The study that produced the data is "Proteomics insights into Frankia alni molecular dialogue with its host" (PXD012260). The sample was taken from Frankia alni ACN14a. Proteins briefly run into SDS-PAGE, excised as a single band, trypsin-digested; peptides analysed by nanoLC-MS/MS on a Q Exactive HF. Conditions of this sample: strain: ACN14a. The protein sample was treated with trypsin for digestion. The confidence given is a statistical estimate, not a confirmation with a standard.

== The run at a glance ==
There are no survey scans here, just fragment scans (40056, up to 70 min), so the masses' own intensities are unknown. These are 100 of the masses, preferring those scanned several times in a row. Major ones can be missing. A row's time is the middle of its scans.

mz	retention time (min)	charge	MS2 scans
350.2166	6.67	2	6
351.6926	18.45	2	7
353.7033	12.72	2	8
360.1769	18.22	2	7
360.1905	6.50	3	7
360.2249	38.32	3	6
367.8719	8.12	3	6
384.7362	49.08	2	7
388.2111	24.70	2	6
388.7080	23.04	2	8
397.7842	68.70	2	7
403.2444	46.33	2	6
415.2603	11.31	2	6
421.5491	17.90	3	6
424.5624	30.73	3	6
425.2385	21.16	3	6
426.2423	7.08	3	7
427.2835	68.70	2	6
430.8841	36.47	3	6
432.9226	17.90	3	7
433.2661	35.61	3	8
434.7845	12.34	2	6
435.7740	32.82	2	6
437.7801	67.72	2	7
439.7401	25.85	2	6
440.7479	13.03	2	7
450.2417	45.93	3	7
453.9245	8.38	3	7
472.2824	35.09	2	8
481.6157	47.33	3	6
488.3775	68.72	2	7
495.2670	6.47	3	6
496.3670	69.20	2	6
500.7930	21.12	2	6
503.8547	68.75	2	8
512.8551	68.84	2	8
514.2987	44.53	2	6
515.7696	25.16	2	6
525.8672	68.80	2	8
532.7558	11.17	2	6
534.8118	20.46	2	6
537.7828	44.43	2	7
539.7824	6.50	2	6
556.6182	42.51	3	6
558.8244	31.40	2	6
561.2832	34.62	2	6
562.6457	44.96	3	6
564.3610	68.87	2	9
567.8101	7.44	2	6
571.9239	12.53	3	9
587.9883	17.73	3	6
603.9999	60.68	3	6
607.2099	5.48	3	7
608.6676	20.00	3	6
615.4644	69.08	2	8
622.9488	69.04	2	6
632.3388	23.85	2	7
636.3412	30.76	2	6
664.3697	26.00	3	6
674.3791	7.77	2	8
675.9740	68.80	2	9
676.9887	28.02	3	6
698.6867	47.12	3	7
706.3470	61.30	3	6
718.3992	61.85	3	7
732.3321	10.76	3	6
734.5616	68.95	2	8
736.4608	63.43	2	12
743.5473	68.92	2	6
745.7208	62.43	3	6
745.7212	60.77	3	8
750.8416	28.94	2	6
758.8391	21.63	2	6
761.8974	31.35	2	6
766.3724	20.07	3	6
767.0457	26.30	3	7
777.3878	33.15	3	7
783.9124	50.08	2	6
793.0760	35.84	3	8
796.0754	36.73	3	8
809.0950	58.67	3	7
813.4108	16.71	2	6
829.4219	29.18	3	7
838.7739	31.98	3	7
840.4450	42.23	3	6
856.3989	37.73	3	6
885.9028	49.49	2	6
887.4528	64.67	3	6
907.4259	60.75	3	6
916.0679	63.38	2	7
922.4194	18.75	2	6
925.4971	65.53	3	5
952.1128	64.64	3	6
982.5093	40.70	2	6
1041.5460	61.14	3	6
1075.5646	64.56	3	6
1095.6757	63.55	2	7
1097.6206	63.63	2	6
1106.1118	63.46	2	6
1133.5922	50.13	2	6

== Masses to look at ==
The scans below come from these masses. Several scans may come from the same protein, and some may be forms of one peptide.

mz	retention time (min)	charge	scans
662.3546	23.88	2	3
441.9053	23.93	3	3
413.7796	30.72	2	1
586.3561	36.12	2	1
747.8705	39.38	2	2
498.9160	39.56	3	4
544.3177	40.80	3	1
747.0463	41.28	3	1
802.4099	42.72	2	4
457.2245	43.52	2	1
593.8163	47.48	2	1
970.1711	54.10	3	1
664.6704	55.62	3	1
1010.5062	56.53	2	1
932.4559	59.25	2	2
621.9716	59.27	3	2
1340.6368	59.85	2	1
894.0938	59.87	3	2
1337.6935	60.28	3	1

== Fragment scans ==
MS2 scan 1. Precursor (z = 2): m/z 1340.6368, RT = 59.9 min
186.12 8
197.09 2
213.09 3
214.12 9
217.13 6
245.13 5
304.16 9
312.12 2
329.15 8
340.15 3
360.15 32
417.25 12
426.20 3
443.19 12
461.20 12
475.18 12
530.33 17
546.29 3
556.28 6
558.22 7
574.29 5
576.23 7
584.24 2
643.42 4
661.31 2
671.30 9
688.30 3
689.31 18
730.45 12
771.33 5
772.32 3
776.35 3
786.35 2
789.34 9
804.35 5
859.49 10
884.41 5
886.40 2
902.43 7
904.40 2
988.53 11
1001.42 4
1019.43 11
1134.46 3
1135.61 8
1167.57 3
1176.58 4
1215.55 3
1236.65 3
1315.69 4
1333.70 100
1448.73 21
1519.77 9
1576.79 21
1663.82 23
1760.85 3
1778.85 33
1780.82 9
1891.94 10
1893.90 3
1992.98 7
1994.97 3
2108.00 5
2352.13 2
Peak identities:
* 1333.70 = y11
* 1778.85 = y16
* 360.15 = internal DPF
* 1663.82 = y15
* 1448.73 = y12
* 1576.79 = y14
* 689.31 = internal PFDTID
* 530.33 = y4
* 417.25 = y3
* 461.20 = internal PFDT
* 730.45 = y6
* 475.18 = internal DPFD
* 988.53 = y8
* 859.49 = y7
* 1891.94 = y17
* 304.16 = y2
* 214.12 = b2
* 789.34 = b7
* 1519.77 = y13
* 329.15 = b3
* 186.12 = a2
* 1992.98 = y18
* 902.43 = b8
* 217.13 = internal PF-CO
* 884.41 = b8-H2O
* 574.29 = internal PFDTI
* 245.13 = internal PF
* 2108.00 = y19
* 771.33 = b7-H2O
* 1315.69 = y11-H2O
* 1176.58 = y21++
* 643.42 = y5
* 772.32 = b7-NH3
* 426.20 = b4
* 1236.65 = y10
* 1760.85 = y16-H2O
* 688.30 = b6
* 1167.57 = y21-H2O++
* 213.09 = internal DP
* 312.12 = b3-NH3
* 2352.13 = y21
* 197.09 = b2-NH3
Peptide call: NVDPFDTIDSGADPTFEESILLER - firm, 99%
From: S-adenosylmethionine transferase (FRAAL0300, Q0RTX0)

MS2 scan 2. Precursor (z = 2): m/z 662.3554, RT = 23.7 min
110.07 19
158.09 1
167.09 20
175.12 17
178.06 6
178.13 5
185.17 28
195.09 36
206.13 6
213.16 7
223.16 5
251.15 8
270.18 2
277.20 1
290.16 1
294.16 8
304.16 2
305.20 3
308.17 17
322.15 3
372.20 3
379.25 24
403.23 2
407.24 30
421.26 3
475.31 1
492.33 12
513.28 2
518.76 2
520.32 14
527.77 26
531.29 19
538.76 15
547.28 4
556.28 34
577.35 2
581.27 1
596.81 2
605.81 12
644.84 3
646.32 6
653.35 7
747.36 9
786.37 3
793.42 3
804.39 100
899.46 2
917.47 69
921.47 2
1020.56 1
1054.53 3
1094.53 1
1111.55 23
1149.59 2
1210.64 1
Peak identities:
* 804.39 = y7
* 917.47 = y8
* 195.09 = internal GH
* 556.28 = y10++
* 407.24 = b4
* 185.17 = a2
* 527.77 = y9++
* 379.25 = a4
* 1111.55 = y10
* 167.09 = internal GH-CO
* 110.07 = imm H
* 531.29 = y4
* 175.12 = y1
* 308.17 = internal GHL
* 520.32 = b5
* 605.81 = y11++
* 492.33 = a5
* 747.36 = y6
* 294.16 = internal VGH
* 251.15 = internal HL
* 653.35 = parent-H2O++
* 213.16 = b2
* 646.32 = y5
* 223.16 = internal HL-CO
* 547.28 = y10-H2O++
* 1054.53 = y9
* 793.42 = b8
* 786.37 = y7-H2O
* 304.16 = y2
* 899.46 = y8-H2O
* 403.23 = y3
* 577.35 = b6
* 513.28 = y4-H2O
* 921.47 = b9
* 518.76 = y9-H2O++
* 596.81 = y11-H2O++
* 270.18 = b3
* 1149.59 = b11
* 158.09 = y1-NH3
* 1094.53 = y10-NH3
* 1020.56 = b10
Peptide call: LVGHLGTDQVER - firm, 99%
From: S-adenosylmethionine transferase (FRAAL0300, Q0RTX0)

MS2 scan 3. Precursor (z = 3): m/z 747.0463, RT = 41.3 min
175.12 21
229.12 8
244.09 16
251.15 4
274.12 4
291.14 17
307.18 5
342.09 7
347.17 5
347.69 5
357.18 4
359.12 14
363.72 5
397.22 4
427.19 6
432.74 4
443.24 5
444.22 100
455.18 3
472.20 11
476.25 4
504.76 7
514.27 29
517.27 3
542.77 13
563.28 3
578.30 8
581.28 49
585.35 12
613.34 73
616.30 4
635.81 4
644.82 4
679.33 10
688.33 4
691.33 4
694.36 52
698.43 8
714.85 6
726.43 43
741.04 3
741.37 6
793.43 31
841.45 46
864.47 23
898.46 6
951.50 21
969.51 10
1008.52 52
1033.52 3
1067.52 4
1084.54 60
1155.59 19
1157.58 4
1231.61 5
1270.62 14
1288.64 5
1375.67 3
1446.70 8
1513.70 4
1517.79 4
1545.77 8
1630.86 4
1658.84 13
Peak identities:
* 444.22 = y4
* 613.34 = b7
* 1084.54 = b11
* 694.36 = y6
* 1008.52 = y10
* 581.28 = y5
* 841.45 = b9
* 726.43 = b8
* 793.43 = y7
* 514.27 = b6
* 864.47 = y8
* 951.50 = y9
* 175.12 = y1
* 1155.59 = y11
* 291.14 = y5++
* 244.09 = internal DQ
* 1270.62 = y12
* 359.12 = internal DQD
* 1658.84 = b17
* 542.77 = b11++
* 585.35 = a7
* 472.20 = internal LDQD
* 969.51 = b10
* 679.33 = b14-H2O++
* 1446.70 = b15
* 578.30 = y11++
* 698.43 = a8
* 1545.77 = b16
* 229.12 = internal LD
* 504.76 = y10++
* 427.19 = y4-NH3
* 714.85 = b15-H2O++
* 898.46 = b18++
* 741.37 = parent-NH3+++
* 443.24 = b5
* 1288.64 = b13
* 1231.61 = b12
* 347.17 = y3
* 347.69 = y6++
* 363.72 = b8++
* 307.18 = b7++
* 251.15 = internal IH
* 1067.52 = b11-NH3
* 397.22 = y7++
* 1513.70 = y14
* 691.33 = y13-NH3++
* 1630.86 = a17
* 635.81 = y12++
* 476.25 = y9++
* 357.18 = internal LDQ
* 688.33 = b14++
* 432.74 = y8++
* 616.30 = b12++
* 644.82 = b13++
* 741.04 = parent-H2O+++
* 1375.67 = b14
Peptide call: RGGTAAVLDQDFGSAVIHPGDR - firm, 99%
From: S-adenosylmethionine transferase (FRAAL0300, Q0RTX0)

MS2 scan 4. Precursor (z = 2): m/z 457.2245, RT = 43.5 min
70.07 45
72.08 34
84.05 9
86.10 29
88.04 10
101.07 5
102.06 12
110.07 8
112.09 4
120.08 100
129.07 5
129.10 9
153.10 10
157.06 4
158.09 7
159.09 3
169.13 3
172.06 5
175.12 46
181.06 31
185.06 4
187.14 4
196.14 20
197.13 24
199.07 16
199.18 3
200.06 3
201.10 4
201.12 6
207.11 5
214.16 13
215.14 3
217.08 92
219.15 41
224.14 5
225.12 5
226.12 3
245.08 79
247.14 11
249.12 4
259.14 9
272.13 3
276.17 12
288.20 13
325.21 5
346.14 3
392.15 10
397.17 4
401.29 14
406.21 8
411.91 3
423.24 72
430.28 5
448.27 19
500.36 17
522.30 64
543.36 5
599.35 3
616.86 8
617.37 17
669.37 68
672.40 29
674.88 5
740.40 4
Peak identities:
* 120.08 = imm F
* 217.08 = a2
* 245.08 = b2
* 423.24 = y3
* 669.37 = y5
* 522.30 = y4
* 175.12 = y1
* 219.15 = internal FV-CO
* 72.08 = imm V
* 276.17 = y2
* 102.06 = imm E
* 247.14 = internal FV
* 392.15 = b3
* 88.04 = a1
* 259.14 = y2-NH3
* 84.05 = imm E-H2O
* 406.21 = y3-NH3
* 158.09 = y1-NH3
* 249.12 = internal FT
* 112.09 = imm R-NH3
Peptide call: DEFVFTR - firm, 99%
From: S-adenosylmethionine transferase (FRAAL0300, Q0RTX0)

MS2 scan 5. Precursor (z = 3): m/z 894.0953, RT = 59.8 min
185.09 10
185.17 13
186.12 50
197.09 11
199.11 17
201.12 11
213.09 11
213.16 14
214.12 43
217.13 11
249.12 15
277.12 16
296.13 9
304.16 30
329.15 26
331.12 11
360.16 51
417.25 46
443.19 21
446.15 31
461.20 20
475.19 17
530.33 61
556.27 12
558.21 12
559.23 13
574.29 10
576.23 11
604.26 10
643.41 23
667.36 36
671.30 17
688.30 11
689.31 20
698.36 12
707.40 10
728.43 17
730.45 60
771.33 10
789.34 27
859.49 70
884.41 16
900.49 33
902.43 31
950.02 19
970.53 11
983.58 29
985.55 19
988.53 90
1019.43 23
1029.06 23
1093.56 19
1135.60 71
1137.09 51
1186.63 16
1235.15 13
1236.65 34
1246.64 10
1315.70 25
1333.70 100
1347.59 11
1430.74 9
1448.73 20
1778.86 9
Same neutral mass as scan 1, at another charge and at about the same time. Recurring here: that scan's y5, y6, y7, y8, y10, y11, y12 and y16.
Peak identities:
* 1333.70 = y11
* 988.53 = y8
* 1135.60 = y9
* 859.49 = y7
* 530.33 = y4
* 730.45 = y6
* 360.16 = internal DPF
* 186.12 = a2
* 417.25 = y3
* 214.12 = b2
* 667.36 = y11++
* 1236.65 = y10
* 902.43 = b8
* 304.16 = y2
* 789.34 = b7
* 329.15 = b3
* 1315.70 = y11-H2O
* 643.41 = y5
* 1448.73 = y12
* 689.31 = internal PFDTID
* 461.20 = internal PFDT
* 475.19 = internal DPFD
* 199.11 = internal PT
* 277.12 = internal FE
* 884.41 = b8-H2O
* 249.12 = internal TF
* 331.12 = internal DSGA
* 970.53 = y8-H2O
* 688.30 = b6
* 197.09 = b2-NH3
* 213.09 = internal DP
* 201.12 = internal SI
* 771.33 = b7-H2O
* 604.26 = internal PTFEE
* 574.29 = internal PFDTI
* 185.09 = internal DP-CO
* 1778.86 = y16
Peptide call: NVDPFDTIDSGADPTFEESILLER - firm, 99%
From: S-adenosylmethionine transferase (FRAAL0300, Q0RTX0)

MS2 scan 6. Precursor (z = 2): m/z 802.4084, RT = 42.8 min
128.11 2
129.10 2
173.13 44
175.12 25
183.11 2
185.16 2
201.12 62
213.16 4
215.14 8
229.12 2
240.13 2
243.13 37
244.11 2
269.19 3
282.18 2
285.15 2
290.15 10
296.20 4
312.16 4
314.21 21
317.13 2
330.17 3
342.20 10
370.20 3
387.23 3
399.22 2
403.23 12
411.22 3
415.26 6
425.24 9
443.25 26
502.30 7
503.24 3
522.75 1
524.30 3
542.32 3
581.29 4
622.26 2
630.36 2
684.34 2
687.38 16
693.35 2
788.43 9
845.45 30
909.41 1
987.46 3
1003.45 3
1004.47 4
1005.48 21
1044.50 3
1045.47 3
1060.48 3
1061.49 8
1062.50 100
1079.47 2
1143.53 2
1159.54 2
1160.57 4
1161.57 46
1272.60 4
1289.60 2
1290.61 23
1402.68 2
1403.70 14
Peak identities:
* 1062.50 = y10
* 201.12 = b2
* 1161.57 = y11
* 173.13 = a2
* 243.13 = internal LE
* 845.45 = y8
* 443.25 = b4
* 175.12 = y1
* 1290.61 = y12
* 314.21 = b3
* 1005.48 = y9
* 687.38 = y6
* 1403.70 = y13
* 403.23 = y3
* 342.20 = internal VLE
* 290.15 = y2
* 788.43 = y7
* 425.24 = b4-H2O
* 215.14 = internal LE-CO
* 502.30 = y4
* 415.26 = a4
* 1272.60 = y12-H2O
* 296.20 = b3-H2O
* 581.29 = y11++
* 213.16 = internal VL
* 524.30 = b5-H2O
* 1045.47 = y10-NH3
* 1044.50 = y10-H2O
* 542.32 = b5
* 503.24 = y9++
* 183.11 = b2-H2O
* 630.36 = y5
* 285.15 = internal GQV
* 185.16 = internal VL-CO
* 399.22 = internal LEVG
* 317.13 = internal VGC(cam)
* 229.12 = internal EV
* 693.35 = y13-H2O++
* 522.75 = y10-H2O++
Peptide call: TVLEVGC(cam)GTGQVLDR - firm, 99%
From: S-adenosylmethionine transferase (FRAAL0300, Q0RTX0)

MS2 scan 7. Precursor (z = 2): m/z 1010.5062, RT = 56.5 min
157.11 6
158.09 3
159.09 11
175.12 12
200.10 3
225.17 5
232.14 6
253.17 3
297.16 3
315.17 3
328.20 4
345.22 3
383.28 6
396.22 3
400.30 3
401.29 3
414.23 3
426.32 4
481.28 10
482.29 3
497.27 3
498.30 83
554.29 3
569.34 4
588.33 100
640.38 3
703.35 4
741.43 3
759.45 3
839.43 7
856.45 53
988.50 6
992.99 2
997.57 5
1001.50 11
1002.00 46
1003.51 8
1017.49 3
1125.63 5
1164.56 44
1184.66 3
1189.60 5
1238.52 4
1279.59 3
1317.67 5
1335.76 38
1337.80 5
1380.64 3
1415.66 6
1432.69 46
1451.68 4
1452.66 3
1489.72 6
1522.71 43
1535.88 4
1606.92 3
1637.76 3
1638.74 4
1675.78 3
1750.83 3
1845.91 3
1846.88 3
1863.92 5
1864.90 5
Peak identities:
* 588.33 = y5
* 498.30 = b4
* 856.45 = b8
* 1002.00 = parent-NH3++
* 1432.69 = b12
* 1164.56 = y9
* 1522.71 = y13
* 175.12 = y1
* 1001.50 = parent-H2O++
* 159.09 = imm W
* 481.28 = b4-NH3
* 1003.51 = b9
* 839.43 = b8-NH3
* 1415.66 = b12-NH3
* 1489.72 = b13
* 157.11 = y1-H2O
* 383.28 = b3
* 232.14 = y2
* 1863.92 = y16
* 1189.60 = b10
* 1317.67 = b11
* 703.35 = y6
* 328.20 = y3-NH3
* 1451.68 = y12
* 569.34 = b5
* 345.22 = y3
* 1279.59 = y10
* 1017.49 = y8
* 640.38 = b6
* 1380.64 = y11
* 158.09 = y1-NH3
* 1675.78 = b14
* 1846.88 = y16-NH3
* 1750.83 = y15
* 741.43 = b7
* 1845.91 = b16
* 253.17 = b2-NH3
Peptide call: RILDAATDFWQDGWIGR - firm, 99%
From: S-adenosylmethionine transferase (FRAAL0300, Q0RTX0)
Likely co-fragmented peptide: SAVGVASLPLGAPVEVEVVAR (2+, m/z 1010.58): b4 315.17, b5 414.23, y9 997.57, y11 1125.63, y13 1335.76, y15 1535.88, y16 1606.92

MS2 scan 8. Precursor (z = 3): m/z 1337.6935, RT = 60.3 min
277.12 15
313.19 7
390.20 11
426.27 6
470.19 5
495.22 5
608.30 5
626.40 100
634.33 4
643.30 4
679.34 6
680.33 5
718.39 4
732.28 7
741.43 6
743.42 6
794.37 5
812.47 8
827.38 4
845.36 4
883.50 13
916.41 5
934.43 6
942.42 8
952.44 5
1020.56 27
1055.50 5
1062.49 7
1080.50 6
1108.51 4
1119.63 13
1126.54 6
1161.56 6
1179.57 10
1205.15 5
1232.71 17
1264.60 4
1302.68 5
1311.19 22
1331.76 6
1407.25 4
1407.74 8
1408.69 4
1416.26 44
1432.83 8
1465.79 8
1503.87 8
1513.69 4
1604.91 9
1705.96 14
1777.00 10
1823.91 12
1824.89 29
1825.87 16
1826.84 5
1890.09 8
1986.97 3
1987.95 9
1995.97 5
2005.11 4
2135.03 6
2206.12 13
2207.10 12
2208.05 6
Peak identities:
* 626.40 = y6
* 1416.26 = y27++
* 1020.56 = y10
* 1311.19 = y25++
* 1232.71 = y12
* 277.12 = b2
* 1705.96 = y17
* 883.50 = y9
* 1119.63 = y11
* 390.20 = b3
* 1777.00 = y18
* 1179.57 = b11
* 1987.95 = b18-H2O
* 1604.91 = y16
* 1432.83 = y14
* 1465.79 = y28++
* 1503.87 = y15
* 1407.74 = y27-NH3++
* 1890.09 = y19
* 812.47 = y8
* 732.28 = internal PDEQFD
* 1062.49 = b10-H2O
* 1161.56 = b11-H2O
* 741.43 = y7
* 1331.76 = y13
* 934.43 = b9-H2O
* 743.42 = y15-H2O++
* 1080.50 = b10
* 679.34 = b6
* 608.30 = b5
* 952.44 = b9
* 1205.15 = y23++
* 1302.68 = y25-NH3++
* 680.33 = internal PLPDEQ
* 794.37 = b7
* 470.19 = internal PDEQ
* 2005.11 = y20
* 1407.25 = y27-H2O++
Peptide call: FEIFAADGTQVPLPDEQFDLATTATVLVHAADPAGILR picked at isotope +1 - firm, 99%
From: S-adenosylmethionine transferase (FRAAL0300, Q0RTX0)

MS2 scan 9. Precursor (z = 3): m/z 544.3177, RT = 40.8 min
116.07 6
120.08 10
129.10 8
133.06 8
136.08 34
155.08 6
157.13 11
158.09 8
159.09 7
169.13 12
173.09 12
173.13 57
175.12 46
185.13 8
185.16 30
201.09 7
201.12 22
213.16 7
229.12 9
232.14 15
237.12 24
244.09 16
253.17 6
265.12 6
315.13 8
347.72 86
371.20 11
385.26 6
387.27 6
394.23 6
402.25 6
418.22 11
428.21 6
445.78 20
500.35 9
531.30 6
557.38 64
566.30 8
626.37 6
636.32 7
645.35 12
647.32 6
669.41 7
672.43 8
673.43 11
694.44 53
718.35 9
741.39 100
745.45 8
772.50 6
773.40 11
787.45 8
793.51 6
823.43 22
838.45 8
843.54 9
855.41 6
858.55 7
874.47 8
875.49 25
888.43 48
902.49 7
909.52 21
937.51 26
Peak identities:
* 741.39 = b6
* 347.72 = y6++
* 557.38 = y5
* 694.44 = y6
* 175.12 = y1
* 185.16 = internal LV-CO
* 937.51 = b8
* 909.52 = a8
* 445.78 = y8++
* 244.09 = internal EN
* 371.20 = b6++
* 500.35 = y4
* 566.30 = b10++
* 838.45 = b7
* 158.09 = y1-NH3
* 213.16 = internal LV
* 253.17 = b2-NH3
* 626.37 = b5
* 387.27 = y3
* 793.51 = y7
Peptide call: LRLENDPVHGLVLR - firm, 99%
From: DNA 3'-5' helicase (FRAAL6703, Q0RB62)

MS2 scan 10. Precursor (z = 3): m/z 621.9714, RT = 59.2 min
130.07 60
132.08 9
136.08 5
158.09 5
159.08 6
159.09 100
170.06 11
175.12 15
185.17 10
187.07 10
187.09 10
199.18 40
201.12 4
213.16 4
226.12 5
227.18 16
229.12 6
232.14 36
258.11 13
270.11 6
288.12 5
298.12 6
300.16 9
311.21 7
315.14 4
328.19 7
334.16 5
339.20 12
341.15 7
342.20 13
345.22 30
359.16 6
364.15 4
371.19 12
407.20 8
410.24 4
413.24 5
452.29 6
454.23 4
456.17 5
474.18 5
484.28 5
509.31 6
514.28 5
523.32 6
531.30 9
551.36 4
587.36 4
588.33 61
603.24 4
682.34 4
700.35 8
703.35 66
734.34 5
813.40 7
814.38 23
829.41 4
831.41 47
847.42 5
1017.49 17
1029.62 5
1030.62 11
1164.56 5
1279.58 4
Relative to scan 7, the neutral mass is about 156.11 Da lighter. Shared peaks include scan 7's y1, y2, y3, y5, y6, y8, y9 and y10. Moved by the same mass: scan 7's b3 to 227.18 (b2 here), b4 to 342.20 (b3 here), b5 to 413.24 (b4 here), b6 to 484.28 (b5 here), b8 to 700.35 (b7 here).
Peak identities:
* 159.09 = imm W
* 703.35 = y6
* 588.33 = y5
* 831.41 = y7
* 199.18 = a2
* 232.14 = y2
* 345.22 = y3
* 814.38 = y7-NH3
* 1017.49 = y8
* 227.18 = b2
* 175.12 = y1
* 342.20 = b3
* 258.11 = internal DAA
* 371.19 = internal LDAA
* 187.07 = internal DA
* 531.30 = y4
* 300.16 = internal LDA
* 700.35 = b7
* 407.20 = y7-H2O++
* 813.40 = y7-H2O
* 328.19 = y3-NH3
* 229.12 = internal LD
* 159.08 = internal DA-CO
* 270.11 = internal ATD-H2O
* 334.16 = internal FW
* 484.28 = b5
* 288.12 = internal ATD
* 847.42 = b8
* 413.24 = b4
* 1164.56 = y9
* 514.28 = y4-NH3
* 158.09 = y1-NH3
* 829.41 = b8-H2O
* 1279.58 = y10
* 201.12 = internal LD-CO
* 315.14 = internal WQ
* 682.34 = b7-H2O
* 364.15 = internal TDF
Peptide call: ILDAATDFWQDGWIGR - firm, 99%
From: S-adenosylmethionine transferase (FRAAL0300, Q0RTX0)

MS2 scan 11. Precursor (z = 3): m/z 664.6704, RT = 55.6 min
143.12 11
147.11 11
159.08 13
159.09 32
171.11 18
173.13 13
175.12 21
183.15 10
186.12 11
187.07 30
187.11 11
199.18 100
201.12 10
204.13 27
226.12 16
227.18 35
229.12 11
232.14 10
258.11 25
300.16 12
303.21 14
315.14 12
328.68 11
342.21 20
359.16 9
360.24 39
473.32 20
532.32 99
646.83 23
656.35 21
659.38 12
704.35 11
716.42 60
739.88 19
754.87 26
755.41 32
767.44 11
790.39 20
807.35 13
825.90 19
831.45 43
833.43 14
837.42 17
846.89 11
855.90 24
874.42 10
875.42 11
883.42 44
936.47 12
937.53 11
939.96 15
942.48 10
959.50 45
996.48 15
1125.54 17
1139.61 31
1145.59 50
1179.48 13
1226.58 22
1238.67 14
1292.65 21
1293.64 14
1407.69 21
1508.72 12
Against scan 10, this peptide measures about 128.10 Da heavier. Recurring here: scan 10's b2 and b3. Shifted by that mass: that scan's y2 to 360.24 (y3 here), y3 to 473.32 (y4 here), y5 to 716.42 (y6 here), y6 to 831.45 (y7 here), y7 to 959.50 (y8 here).
Peak identities:
* 199.18 = a2
* 716.42 = y6
* 1145.59 = y9
* 959.50 = y8
* 883.42 = y15++
* 831.45 = y7
* 360.24 = y3
* 227.18 = b2
* 159.09 = imm W
* 187.07 = internal DA
* 754.87 = y12++
* 258.11 = internal DAA
* 646.83 = y10++
* 1292.65 = y10
* 1407.69 = y11
* 790.39 = y13++
* 342.21 = b3
* 473.32 = y4
* 825.90 = y14++
* 171.11 = internal IG
* 939.96 = y16++
* 159.08 = internal DA-CO
* 300.16 = internal LDA
* 1508.72 = y12
* 315.14 = internal WQ
* 704.35 = y11++
* 147.11 = y1
* 229.12 = internal LD
* 143.12 = internal IG-CO
* 942.48 = y8-NH3
* 874.42 = y15-H2O++
* 201.12 = internal LD-CO
* 359.16 = internal DAAT
Peptide call: ILDAATDFWQDGWIGRK - firm, 98%
From: S-adenosylmethionine transferase (FRAAL0300, Q0RTX0)
Likely co-fragmented peptide: KNVWQVVSDGLDHIVVGK (3+, m/z 665.03): y2 204.13, y3 303.21, b5 656.35, y7 767.44, y11 1139.61

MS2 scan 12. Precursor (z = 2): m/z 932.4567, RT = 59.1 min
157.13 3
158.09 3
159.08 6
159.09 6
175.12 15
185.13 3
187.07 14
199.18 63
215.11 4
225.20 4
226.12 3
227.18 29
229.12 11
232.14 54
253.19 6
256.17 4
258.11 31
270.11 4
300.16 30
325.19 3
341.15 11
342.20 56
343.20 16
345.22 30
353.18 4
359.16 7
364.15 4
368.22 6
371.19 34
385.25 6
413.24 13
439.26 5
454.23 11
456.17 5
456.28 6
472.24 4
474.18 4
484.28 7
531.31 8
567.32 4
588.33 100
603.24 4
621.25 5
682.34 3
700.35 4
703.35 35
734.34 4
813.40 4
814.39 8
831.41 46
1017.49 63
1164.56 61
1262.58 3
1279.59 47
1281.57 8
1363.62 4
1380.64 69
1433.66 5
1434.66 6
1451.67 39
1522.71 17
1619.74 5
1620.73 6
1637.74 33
Same neutral mass as scan 10, at another charge and at about the same time. The peaks in common include that scan's y3, y4, y5, y6, y7, y8, y9 and y10.
Peak identities:
* 588.33 = y5
* 1380.64 = y11
* 199.18 = a2
* 1017.49 = y8
* 1164.56 = y9
* 342.20 = b3
* 232.14 = y2
* 1279.59 = y10
* 831.41 = y7
* 1451.67 = y12
* 703.35 = y6
* 371.19 = internal LDAA
* 1637.74 = y14
* 258.11 = internal DAA
* 300.16 = internal LDA
* 345.22 = y3
* 227.18 = b2
* 1522.71 = y13
* 175.12 = y1
* 187.07 = internal DA
* 413.24 = b4
* 229.12 = internal LD
* 814.39 = y7-NH3
* 531.31 = y4
* 484.28 = b5
* 359.16 = internal DAAT
* 1620.73 = y14-H2O M+1
* 159.09 = imm W
* 456.28 = a5
* 385.25 = a4
* 1434.66 = y12-H2O M+1
* 159.08 = internal DA-CO
* 1433.66 = y12-H2O
* 1619.74 = y14-H2O
* 813.40 = y7-H2O
* 1363.62 = y11-NH3
* 700.35 = b7
* 364.15 = internal TDF
* 567.32 = b6-H2O
* 215.11 = y2-NH3
* 682.34 = b7-H2O
* 158.09 = y1-NH3
Peptide call: ILDAATDFWQDGWIGR - firm, 99%
From: S-adenosylmethionine transferase (FRAAL0300, Q0RTX0)

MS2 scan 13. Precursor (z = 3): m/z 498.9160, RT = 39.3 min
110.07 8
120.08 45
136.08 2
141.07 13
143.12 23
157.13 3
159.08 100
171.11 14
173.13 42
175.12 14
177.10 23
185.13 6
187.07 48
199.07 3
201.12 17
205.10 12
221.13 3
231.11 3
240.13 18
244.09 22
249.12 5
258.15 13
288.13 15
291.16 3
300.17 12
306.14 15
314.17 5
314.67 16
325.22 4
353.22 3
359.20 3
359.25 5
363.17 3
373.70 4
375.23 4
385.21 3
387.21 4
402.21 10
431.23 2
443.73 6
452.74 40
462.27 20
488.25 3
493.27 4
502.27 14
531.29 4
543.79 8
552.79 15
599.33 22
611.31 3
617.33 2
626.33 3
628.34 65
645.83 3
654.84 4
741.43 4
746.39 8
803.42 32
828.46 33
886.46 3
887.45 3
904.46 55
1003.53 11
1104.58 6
Peak identities:
* 159.08 = a2
* 904.46 = y8
* 187.07 = b2
* 120.08 = imm F
* 173.13 = internal TV-CO
* 452.74 = y8++
* 803.42 = y7
* 177.10 = internal GF-CO
* 599.33 = y5
* 244.09 = b3
* 462.27 = y4
* 201.12 = internal TV
* 306.14 = internal GFT
* 288.13 = internal GFT-H2O
* 552.79 = y10++
* 502.27 = y9++
* 175.12 = y1
* 205.10 = internal GF
* 300.17 = y5++
* 1003.53 = y9
* 402.21 = y7++
* 746.39 = y6
* 543.79 = y10-H2O++
* 110.07 = imm H
* 443.73 = y8-H2O++
* 1104.58 = y10
* 249.12 = internal FT
* 373.70 = y6++
* 654.84 = y12++
* 493.27 = y9-H2O++
* 375.23 = y3
* 221.13 = internal FT-CO
* 626.33 = y11++
* 886.46 = y8-H2O
* 291.16 = y5-H2O++
* 231.11 = internal FT-H2O
* 645.83 = y12-H2O++
* 617.33 = y11-H2O++
Peptide call: DAGFTVTGFHSTVR - firm, 99%
From: S-adenosylmethionine transferase (FRAAL0300, Q0RTX0)
Likely co-fragmented peptide: AVSLPGDLAR (2+, m/z 499.78): b2 171.11, b3 258.15, y5 531.29, y6 628.34, y7 741.43, y8 828.46

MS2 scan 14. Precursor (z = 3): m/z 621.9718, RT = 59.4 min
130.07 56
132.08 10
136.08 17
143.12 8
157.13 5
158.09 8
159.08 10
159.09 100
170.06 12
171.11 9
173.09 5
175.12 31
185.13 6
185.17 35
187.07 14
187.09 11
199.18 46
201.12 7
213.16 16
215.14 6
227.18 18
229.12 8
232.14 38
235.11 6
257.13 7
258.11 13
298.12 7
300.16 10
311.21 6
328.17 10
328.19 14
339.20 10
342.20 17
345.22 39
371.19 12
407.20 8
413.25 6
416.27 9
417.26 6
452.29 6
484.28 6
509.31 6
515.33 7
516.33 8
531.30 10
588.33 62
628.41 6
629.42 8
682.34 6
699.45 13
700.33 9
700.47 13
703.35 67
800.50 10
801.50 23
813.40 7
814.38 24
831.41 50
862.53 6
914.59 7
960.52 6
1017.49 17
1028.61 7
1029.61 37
Same precursor as scan 10 and at about the same time. Shared peaks include scan 10's y1, y2, y3, y4, y5, y6, y7 and y8.
Peak identities:
* 159.09 = imm W
* 703.35 = y6
* 588.33 = y5
* 831.41 = y7
* 199.18 = a2
* 345.22 = y3
* 232.14 = y2
* 175.12 = y1
* 814.38 = y7-NH3
* 227.18 = b2
* 342.20 = b3
* 1017.49 = y8
* 187.07 = internal DA
* 258.11 = internal DAA
* 371.19 = internal LDAA
* 159.08 = internal DA-CO
* 531.30 = y4
* 300.16 = internal LDA
* 171.11 = internal IG
* 158.09 = y1-NH3
* 229.12 = internal LD
* 407.20 = y7-H2O++
* 143.12 = internal IG-CO
* 813.40 = y7-H2O
* 201.12 = internal LD-CO
* 484.28 = b5
* 682.34 = b7-H2O
* 173.09 = internal AT
Peptide call: ILDAATDFWQDGWIGR - firm, 99%
From: S-adenosylmethionine transferase (FRAAL0300, Q0RTX0)
Likely co-fragmented peptide: LVDLTALVGARL (2+, m/z 620.88): b2 213.16, y5 515.33, y6 628.41, y7 699.45, y8 800.50, y10 1028.61

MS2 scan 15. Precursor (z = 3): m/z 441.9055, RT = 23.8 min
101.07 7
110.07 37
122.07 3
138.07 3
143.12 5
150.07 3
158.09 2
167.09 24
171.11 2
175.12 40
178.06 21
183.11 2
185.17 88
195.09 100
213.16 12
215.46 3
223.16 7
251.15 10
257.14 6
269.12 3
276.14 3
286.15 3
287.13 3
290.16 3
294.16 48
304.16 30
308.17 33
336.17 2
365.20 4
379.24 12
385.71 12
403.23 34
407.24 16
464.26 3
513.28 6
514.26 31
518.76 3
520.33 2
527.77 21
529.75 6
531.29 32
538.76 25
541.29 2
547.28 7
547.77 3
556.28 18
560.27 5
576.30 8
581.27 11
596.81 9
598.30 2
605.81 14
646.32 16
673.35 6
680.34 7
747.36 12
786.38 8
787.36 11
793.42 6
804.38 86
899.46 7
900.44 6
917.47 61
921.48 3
The same neutral mass as scan 2, at another charge and at about the same time. Shared peaks include that scan's y4, y5, y6, y7, y8, y9++, y10++ and y11++.
Peak identities:
* 195.09 = internal GH
* 185.17 = a2
* 804.38 = y7
* 917.47 = y8
* 294.16 = internal VGH
* 175.12 = y1
* 110.07 = imm H
* 403.23 = y3
* 308.17 = internal GHL
* 531.29 = y4
* 514.26 = y4-NH3
* 304.16 = y2
* 167.09 = internal GH-CO
* 527.77 = y9++
* 556.28 = y10++
* 407.24 = b4
* 646.32 = y5
* 605.81 = y11++
* 379.24 = a4
* 213.16 = b2
* 747.36 = y6
* 787.36 = y7-NH3
* 251.15 = internal HL
* 596.81 = y11-H2O++
* 786.38 = y7-H2O
* 101.07 = imm Q
* 223.16 = internal HL-CO
* 547.28 = y10-H2O++
* 899.46 = y8-H2O
* 513.28 = y4-H2O
* 900.44 = y8-NH3
* 257.14 = y4-H2O++
* 793.42 = b8
* 143.12 = internal LG-CO
* 365.20 = internal GHLG
* 518.76 = y9-H2O++
* 287.13 = y2-NH3
* 921.48 = b9
* 286.15 = y2-H2O
* 547.77 = y10-NH3++
* 158.09 = y1-NH3
* 171.11 = internal LG
* 520.33 = b5
Peptide call: LVGHLGTDQVER - firm, 99%
From: S-adenosylmethionine transferase (FRAAL0300, Q0RTX0)

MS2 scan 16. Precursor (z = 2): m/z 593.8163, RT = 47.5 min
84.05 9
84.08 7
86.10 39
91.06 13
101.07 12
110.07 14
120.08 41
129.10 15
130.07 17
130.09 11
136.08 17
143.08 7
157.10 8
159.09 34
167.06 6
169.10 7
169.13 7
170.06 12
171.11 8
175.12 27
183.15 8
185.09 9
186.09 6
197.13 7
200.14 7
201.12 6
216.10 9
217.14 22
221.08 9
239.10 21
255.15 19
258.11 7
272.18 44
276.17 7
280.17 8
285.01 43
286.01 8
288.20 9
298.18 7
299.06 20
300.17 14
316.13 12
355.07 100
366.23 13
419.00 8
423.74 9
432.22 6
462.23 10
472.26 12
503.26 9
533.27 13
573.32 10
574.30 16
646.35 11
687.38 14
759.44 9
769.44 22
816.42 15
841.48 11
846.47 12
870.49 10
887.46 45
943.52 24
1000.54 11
Peak identities:
* 887.46 = y9
* 272.18 = a2
* 86.10 = imm L/I
* 159.09 = imm W
* 175.12 = y1
* 574.30 = y6
* 816.42 = y8
* 300.17 = b2
* 687.38 = y7
* 1000.54 = y10
* 503.26 = y5
* 84.05 = imm E-H2O
* 258.11 = internal GAE
* 432.22 = y4
Peptide call: WLAELAAGAER - firm, 99%
From: S-adenosylmethionine transferase (FRAAL0300, Q0RTX0)

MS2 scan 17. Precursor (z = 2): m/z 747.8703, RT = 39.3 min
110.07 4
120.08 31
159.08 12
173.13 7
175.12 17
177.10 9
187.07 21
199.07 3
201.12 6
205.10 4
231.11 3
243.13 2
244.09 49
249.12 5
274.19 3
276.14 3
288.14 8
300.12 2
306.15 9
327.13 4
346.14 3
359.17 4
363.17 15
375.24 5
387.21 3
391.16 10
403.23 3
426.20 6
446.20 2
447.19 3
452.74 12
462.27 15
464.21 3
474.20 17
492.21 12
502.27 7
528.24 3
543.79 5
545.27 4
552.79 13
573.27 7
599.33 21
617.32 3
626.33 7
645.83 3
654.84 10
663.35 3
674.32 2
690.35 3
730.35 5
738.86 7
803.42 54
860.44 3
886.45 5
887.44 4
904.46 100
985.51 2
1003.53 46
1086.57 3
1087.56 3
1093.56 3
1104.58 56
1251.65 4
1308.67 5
The same neutral mass as scan 13, in a different charge state and at about the same time. Shared peaks include scan 13's y8, y8++, y9, y9++, y10, y10++, y11++ and y12++.
Peak identities:
* 904.46 = y8
* 1104.58 = y10
* 803.42 = y7
* 244.09 = b3
* 1003.53 = y9
* 120.08 = imm F
* 599.33 = y5
* 187.07 = b2
* 175.12 = y1
* 474.20 = b5-H2O
* 462.27 = y4
* 363.17 = a4
* 552.79 = y10++
* 452.74 = y8++
* 159.08 = a2
* 492.21 = b5
* 391.16 = b4
* 654.84 = y12++
* 306.15 = internal GFT
* 177.10 = internal GF-CO
* 288.14 = internal GFT-H2O
* 738.86 = parent-H2O++
* 502.27 = y9++
* 573.27 = b6-H2O
* 173.13 = internal TV-CO
* 626.33 = y11++
* 201.12 = internal TV
* 886.45 = y8-H2O
* 1308.67 = y12
* 375.24 = y3
* 249.12 = internal FT
* 543.79 = y10-H2O++
* 110.07 = imm H
* 205.10 = internal GF
* 1251.65 = y11
* 887.44 = y8-NH3
* 645.83 = y12-H2O++
* 231.11 = internal FT-H2O
* 274.19 = y2
* 1086.57 = y10-H2O
* 276.14 = internal AGF
* 464.21 = a5
* 690.35 = y13++
* 617.32 = y11-H2O++
* 1087.56 = y10-NH3
* 674.32 = b7-H2O
Peptide call: DAGFTVTGFHSTVR - firm, 99%
From: S-adenosylmethionine transferase (FRAAL0300, Q0RTX0)

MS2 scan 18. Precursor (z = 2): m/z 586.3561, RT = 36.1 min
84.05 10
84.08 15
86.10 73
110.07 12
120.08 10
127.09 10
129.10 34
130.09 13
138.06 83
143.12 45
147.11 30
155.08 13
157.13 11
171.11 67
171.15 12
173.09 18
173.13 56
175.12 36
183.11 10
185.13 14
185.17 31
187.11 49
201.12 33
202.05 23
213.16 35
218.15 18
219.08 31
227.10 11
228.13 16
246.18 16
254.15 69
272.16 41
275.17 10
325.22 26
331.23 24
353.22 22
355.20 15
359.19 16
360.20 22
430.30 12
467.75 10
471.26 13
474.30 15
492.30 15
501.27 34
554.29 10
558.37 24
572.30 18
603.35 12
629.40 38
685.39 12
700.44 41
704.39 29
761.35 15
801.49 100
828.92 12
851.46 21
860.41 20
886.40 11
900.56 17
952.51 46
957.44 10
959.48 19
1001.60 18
Peak identities:
* 801.49 = y9
* 86.10 = imm L/I
* 254.15 = b3-H2O
* 171.11 = b2
* 143.12 = a2
* 700.44 = y8
* 272.16 = b3
* 629.40 = y7
* 213.16 = internal VL
* 129.10 = y1-H2O
* 201.12 = y2-NH3
* 185.17 = internal VL-CO
* 147.11 = y1
* 331.23 = y3
* 558.37 = y6
* 353.22 = b4-H2O
* 173.09 = internal AT
* 1001.60 = y11
* 218.15 = y2
* 900.56 = y10
* 228.13 = internal GAV
* 84.08 = imm K-NH3
* 492.30 = y11-H2O++
* 185.13 = internal LA
* 130.09 = y1-NH3
* 155.08 = internal AT-H2O
* 430.30 = y4
* 157.13 = internal LA-CO
Peptide call: VATVTAAGAVLAK - firm, 99%
From: Transcriptional regulator with cyclic nucleotide-binding domain (CrP/Fnr-family) (FRAAL1768, Q0RPV9)

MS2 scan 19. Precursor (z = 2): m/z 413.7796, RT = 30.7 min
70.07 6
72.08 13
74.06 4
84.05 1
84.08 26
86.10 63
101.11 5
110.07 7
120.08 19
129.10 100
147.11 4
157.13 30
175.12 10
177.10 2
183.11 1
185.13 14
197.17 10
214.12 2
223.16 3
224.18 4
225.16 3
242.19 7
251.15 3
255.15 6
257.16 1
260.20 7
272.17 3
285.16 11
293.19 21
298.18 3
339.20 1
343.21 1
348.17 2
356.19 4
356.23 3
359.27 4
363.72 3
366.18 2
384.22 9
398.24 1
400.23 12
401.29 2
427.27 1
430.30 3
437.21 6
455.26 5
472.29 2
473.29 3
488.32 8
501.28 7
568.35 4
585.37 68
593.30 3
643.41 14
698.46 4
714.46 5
Peak identities:
* 585.37 = y5
* 86.10 = imm L/I
* 84.08 = imm K-NH3
* 293.19 = y5++
* 175.12 = y1
* 488.32 = y4
* 242.19 = b2
* 70.07 = imm P
* 101.11 = a1
* 224.18 = b2-H2O
* 698.46 = y6
* 568.35 = y5-NH3
* 225.16 = b2-NH3
* 298.18 = internal LPS
* 401.29 = y3
Peptide call: KLPSLLR - firm, 99%
From: S-adenosylmethionine transferase (FRAAL0300, Q0RTX0)
Likely co-fragmented peptide: LAGGVAVIK (2+, m/z 414.27): y1 147.11, b2 185.13, y2 260.20, y3 359.27, b5 398.24, y4 430.30, y7 643.41, y8 714.46

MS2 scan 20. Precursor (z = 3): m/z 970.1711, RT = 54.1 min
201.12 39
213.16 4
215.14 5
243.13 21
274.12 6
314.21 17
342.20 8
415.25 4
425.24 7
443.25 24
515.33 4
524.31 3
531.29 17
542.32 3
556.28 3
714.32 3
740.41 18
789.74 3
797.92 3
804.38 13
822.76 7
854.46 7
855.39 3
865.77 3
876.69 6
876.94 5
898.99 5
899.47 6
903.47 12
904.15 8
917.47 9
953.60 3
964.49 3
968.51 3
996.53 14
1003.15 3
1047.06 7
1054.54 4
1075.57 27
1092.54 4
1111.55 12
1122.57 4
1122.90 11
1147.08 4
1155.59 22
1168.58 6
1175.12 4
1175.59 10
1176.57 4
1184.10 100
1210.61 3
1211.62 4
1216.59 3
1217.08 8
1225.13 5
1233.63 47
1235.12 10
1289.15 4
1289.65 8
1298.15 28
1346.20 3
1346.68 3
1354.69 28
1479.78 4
Compared with scan 6, the neutral mass is about 1304.69 Da heavier. Shared peaks include that scan's b2, b3, b4 and b5. Shifted by that mass, divided by the ion's charge: scan 6's y9++ to 1155.59 (y21++ here), y11++ to 1233.63 (y23++ here).
Peak identities:
* 1184.10 = y22++
* 1233.63 = y23++
* 201.12 = b2
* 1298.15 = y24++
* 1354.69 = y25++
* 1075.57 = y20++
* 443.25 = b4
* 1155.59 = y21++
* 243.13 = internal LE
* 740.41 = y13++
* 531.29 = y4
* 314.21 = b3
* 804.38 = y7
* 1111.55 = y10
* 903.47 = y25+++
* 1175.59 = y22-NH3++
* 917.47 = y8
* 342.20 = internal VLE
* 1289.65 = y24-NH3++
* 1047.06 = y19++
* 425.24 = b4-H2O
* 854.46 = y15++
* 899.47 = b17++
* 215.14 = internal LE-CO
* 1225.13 = y23-NH3++
* 1054.54 = y9
* 1289.15 = y24-H2O++
* 415.25 = a4
* 1147.08 = y21-NH3++
* 1211.62 = y11 M+1
* 213.16 = internal VL
* 524.31 = b5-H2O
* 1210.61 = y11
* 797.92 = y14++
* 556.28 = y10++
* 865.77 = y24+++
* 542.32 = b5
* 964.49 = parent-NH3+++
Peptide call: TVLEVGC(cam)GTGQVLDRLVGHLGTDQVER - firm, 99%
From: S-adenosylmethionine transferase (FRAAL0300, Q0RTX0)

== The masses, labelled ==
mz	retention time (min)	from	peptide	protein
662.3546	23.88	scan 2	LVGHLGTDQVER	S-adenosylmethionine transferase (Q0RTX0)
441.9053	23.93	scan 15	LVGHLGTDQVER	S-adenosylmethionine transferase (Q0RTX0)
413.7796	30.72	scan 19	KLPSLLR	S-adenosylmethionine transferase (Q0RTX0)
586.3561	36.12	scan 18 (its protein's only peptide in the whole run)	VATVTAAGAVLAK	Transcriptional regulator with cyclic nucleotide-binding domain (CrP/Fnr-family) (Q0RPV9) (rests on one peptide)
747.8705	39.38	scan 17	DAGFTVTGFHSTVR	S-adenosylmethionine transferase (Q0RTX0)
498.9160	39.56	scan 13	DAGFTVTGFHSTVR	S-adenosylmethionine transferase (Q0RTX0)
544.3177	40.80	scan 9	LRLENDPVHGLVLR	DNA 3'-5' helicase (Q0RB62)
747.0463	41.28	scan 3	RGGTAAVLDQDFGSAVIHPGDR	S-adenosylmethionine transferase (Q0RTX0)
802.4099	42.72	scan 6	TVLEVGC(cam)GTGQVLDR	S-adenosylmethionine transferase (Q0RTX0)
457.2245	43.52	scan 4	DEFVFTR	S-adenosylmethionine transferase (Q0RTX0)
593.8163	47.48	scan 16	WLAELAAGAER	S-adenosylmethionine transferase (Q0RTX0)
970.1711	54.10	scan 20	TVLEVGC(cam)GTGQVLDRLVGHLGTDQVER	S-adenosylmethionine transferase (Q0RTX0)
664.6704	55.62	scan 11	ILDAATDFWQDGWIGRK	S-adenosylmethionine transferase (Q0RTX0)
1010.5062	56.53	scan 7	RILDAATDFWQDGWIGR	S-adenosylmethionine transferase (Q0RTX0)
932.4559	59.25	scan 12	ILDAATDFWQDGWIGR	S-adenosylmethionine transferase (Q0RTX0)
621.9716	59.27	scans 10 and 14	ILDAATDFWQDGWIGR	S-adenosylmethionine transferase (Q0RTX0)
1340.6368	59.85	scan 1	NVDPFDTIDSGADPTFEESILLER	S-adenosylmethionine transferase (Q0RTX0)
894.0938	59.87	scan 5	NVDPFDTIDSGADPTFEESILLER	S-adenosylmethionine transferase (Q0RTX0)
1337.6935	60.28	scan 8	FEIFAADGTQVPLPDEQFDLATTATVLVHAADPAGILR picked at isotope +1	S-adenosylmethionine transferase (Q0RTX0)

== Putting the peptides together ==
- Scans 1, 2, 3, 4, 5, 6, 7, 8, 10, 11, 12, 13, 14, 15, 16, 17, 19 and 20: 13 peptides of S-adenosylmethionine transferase (FRAAL0300, Q0RTX0). These scans cover residues 8-31, 54-80, 101-138, 146-167, 172-209 and 239-256 of its 267 residues.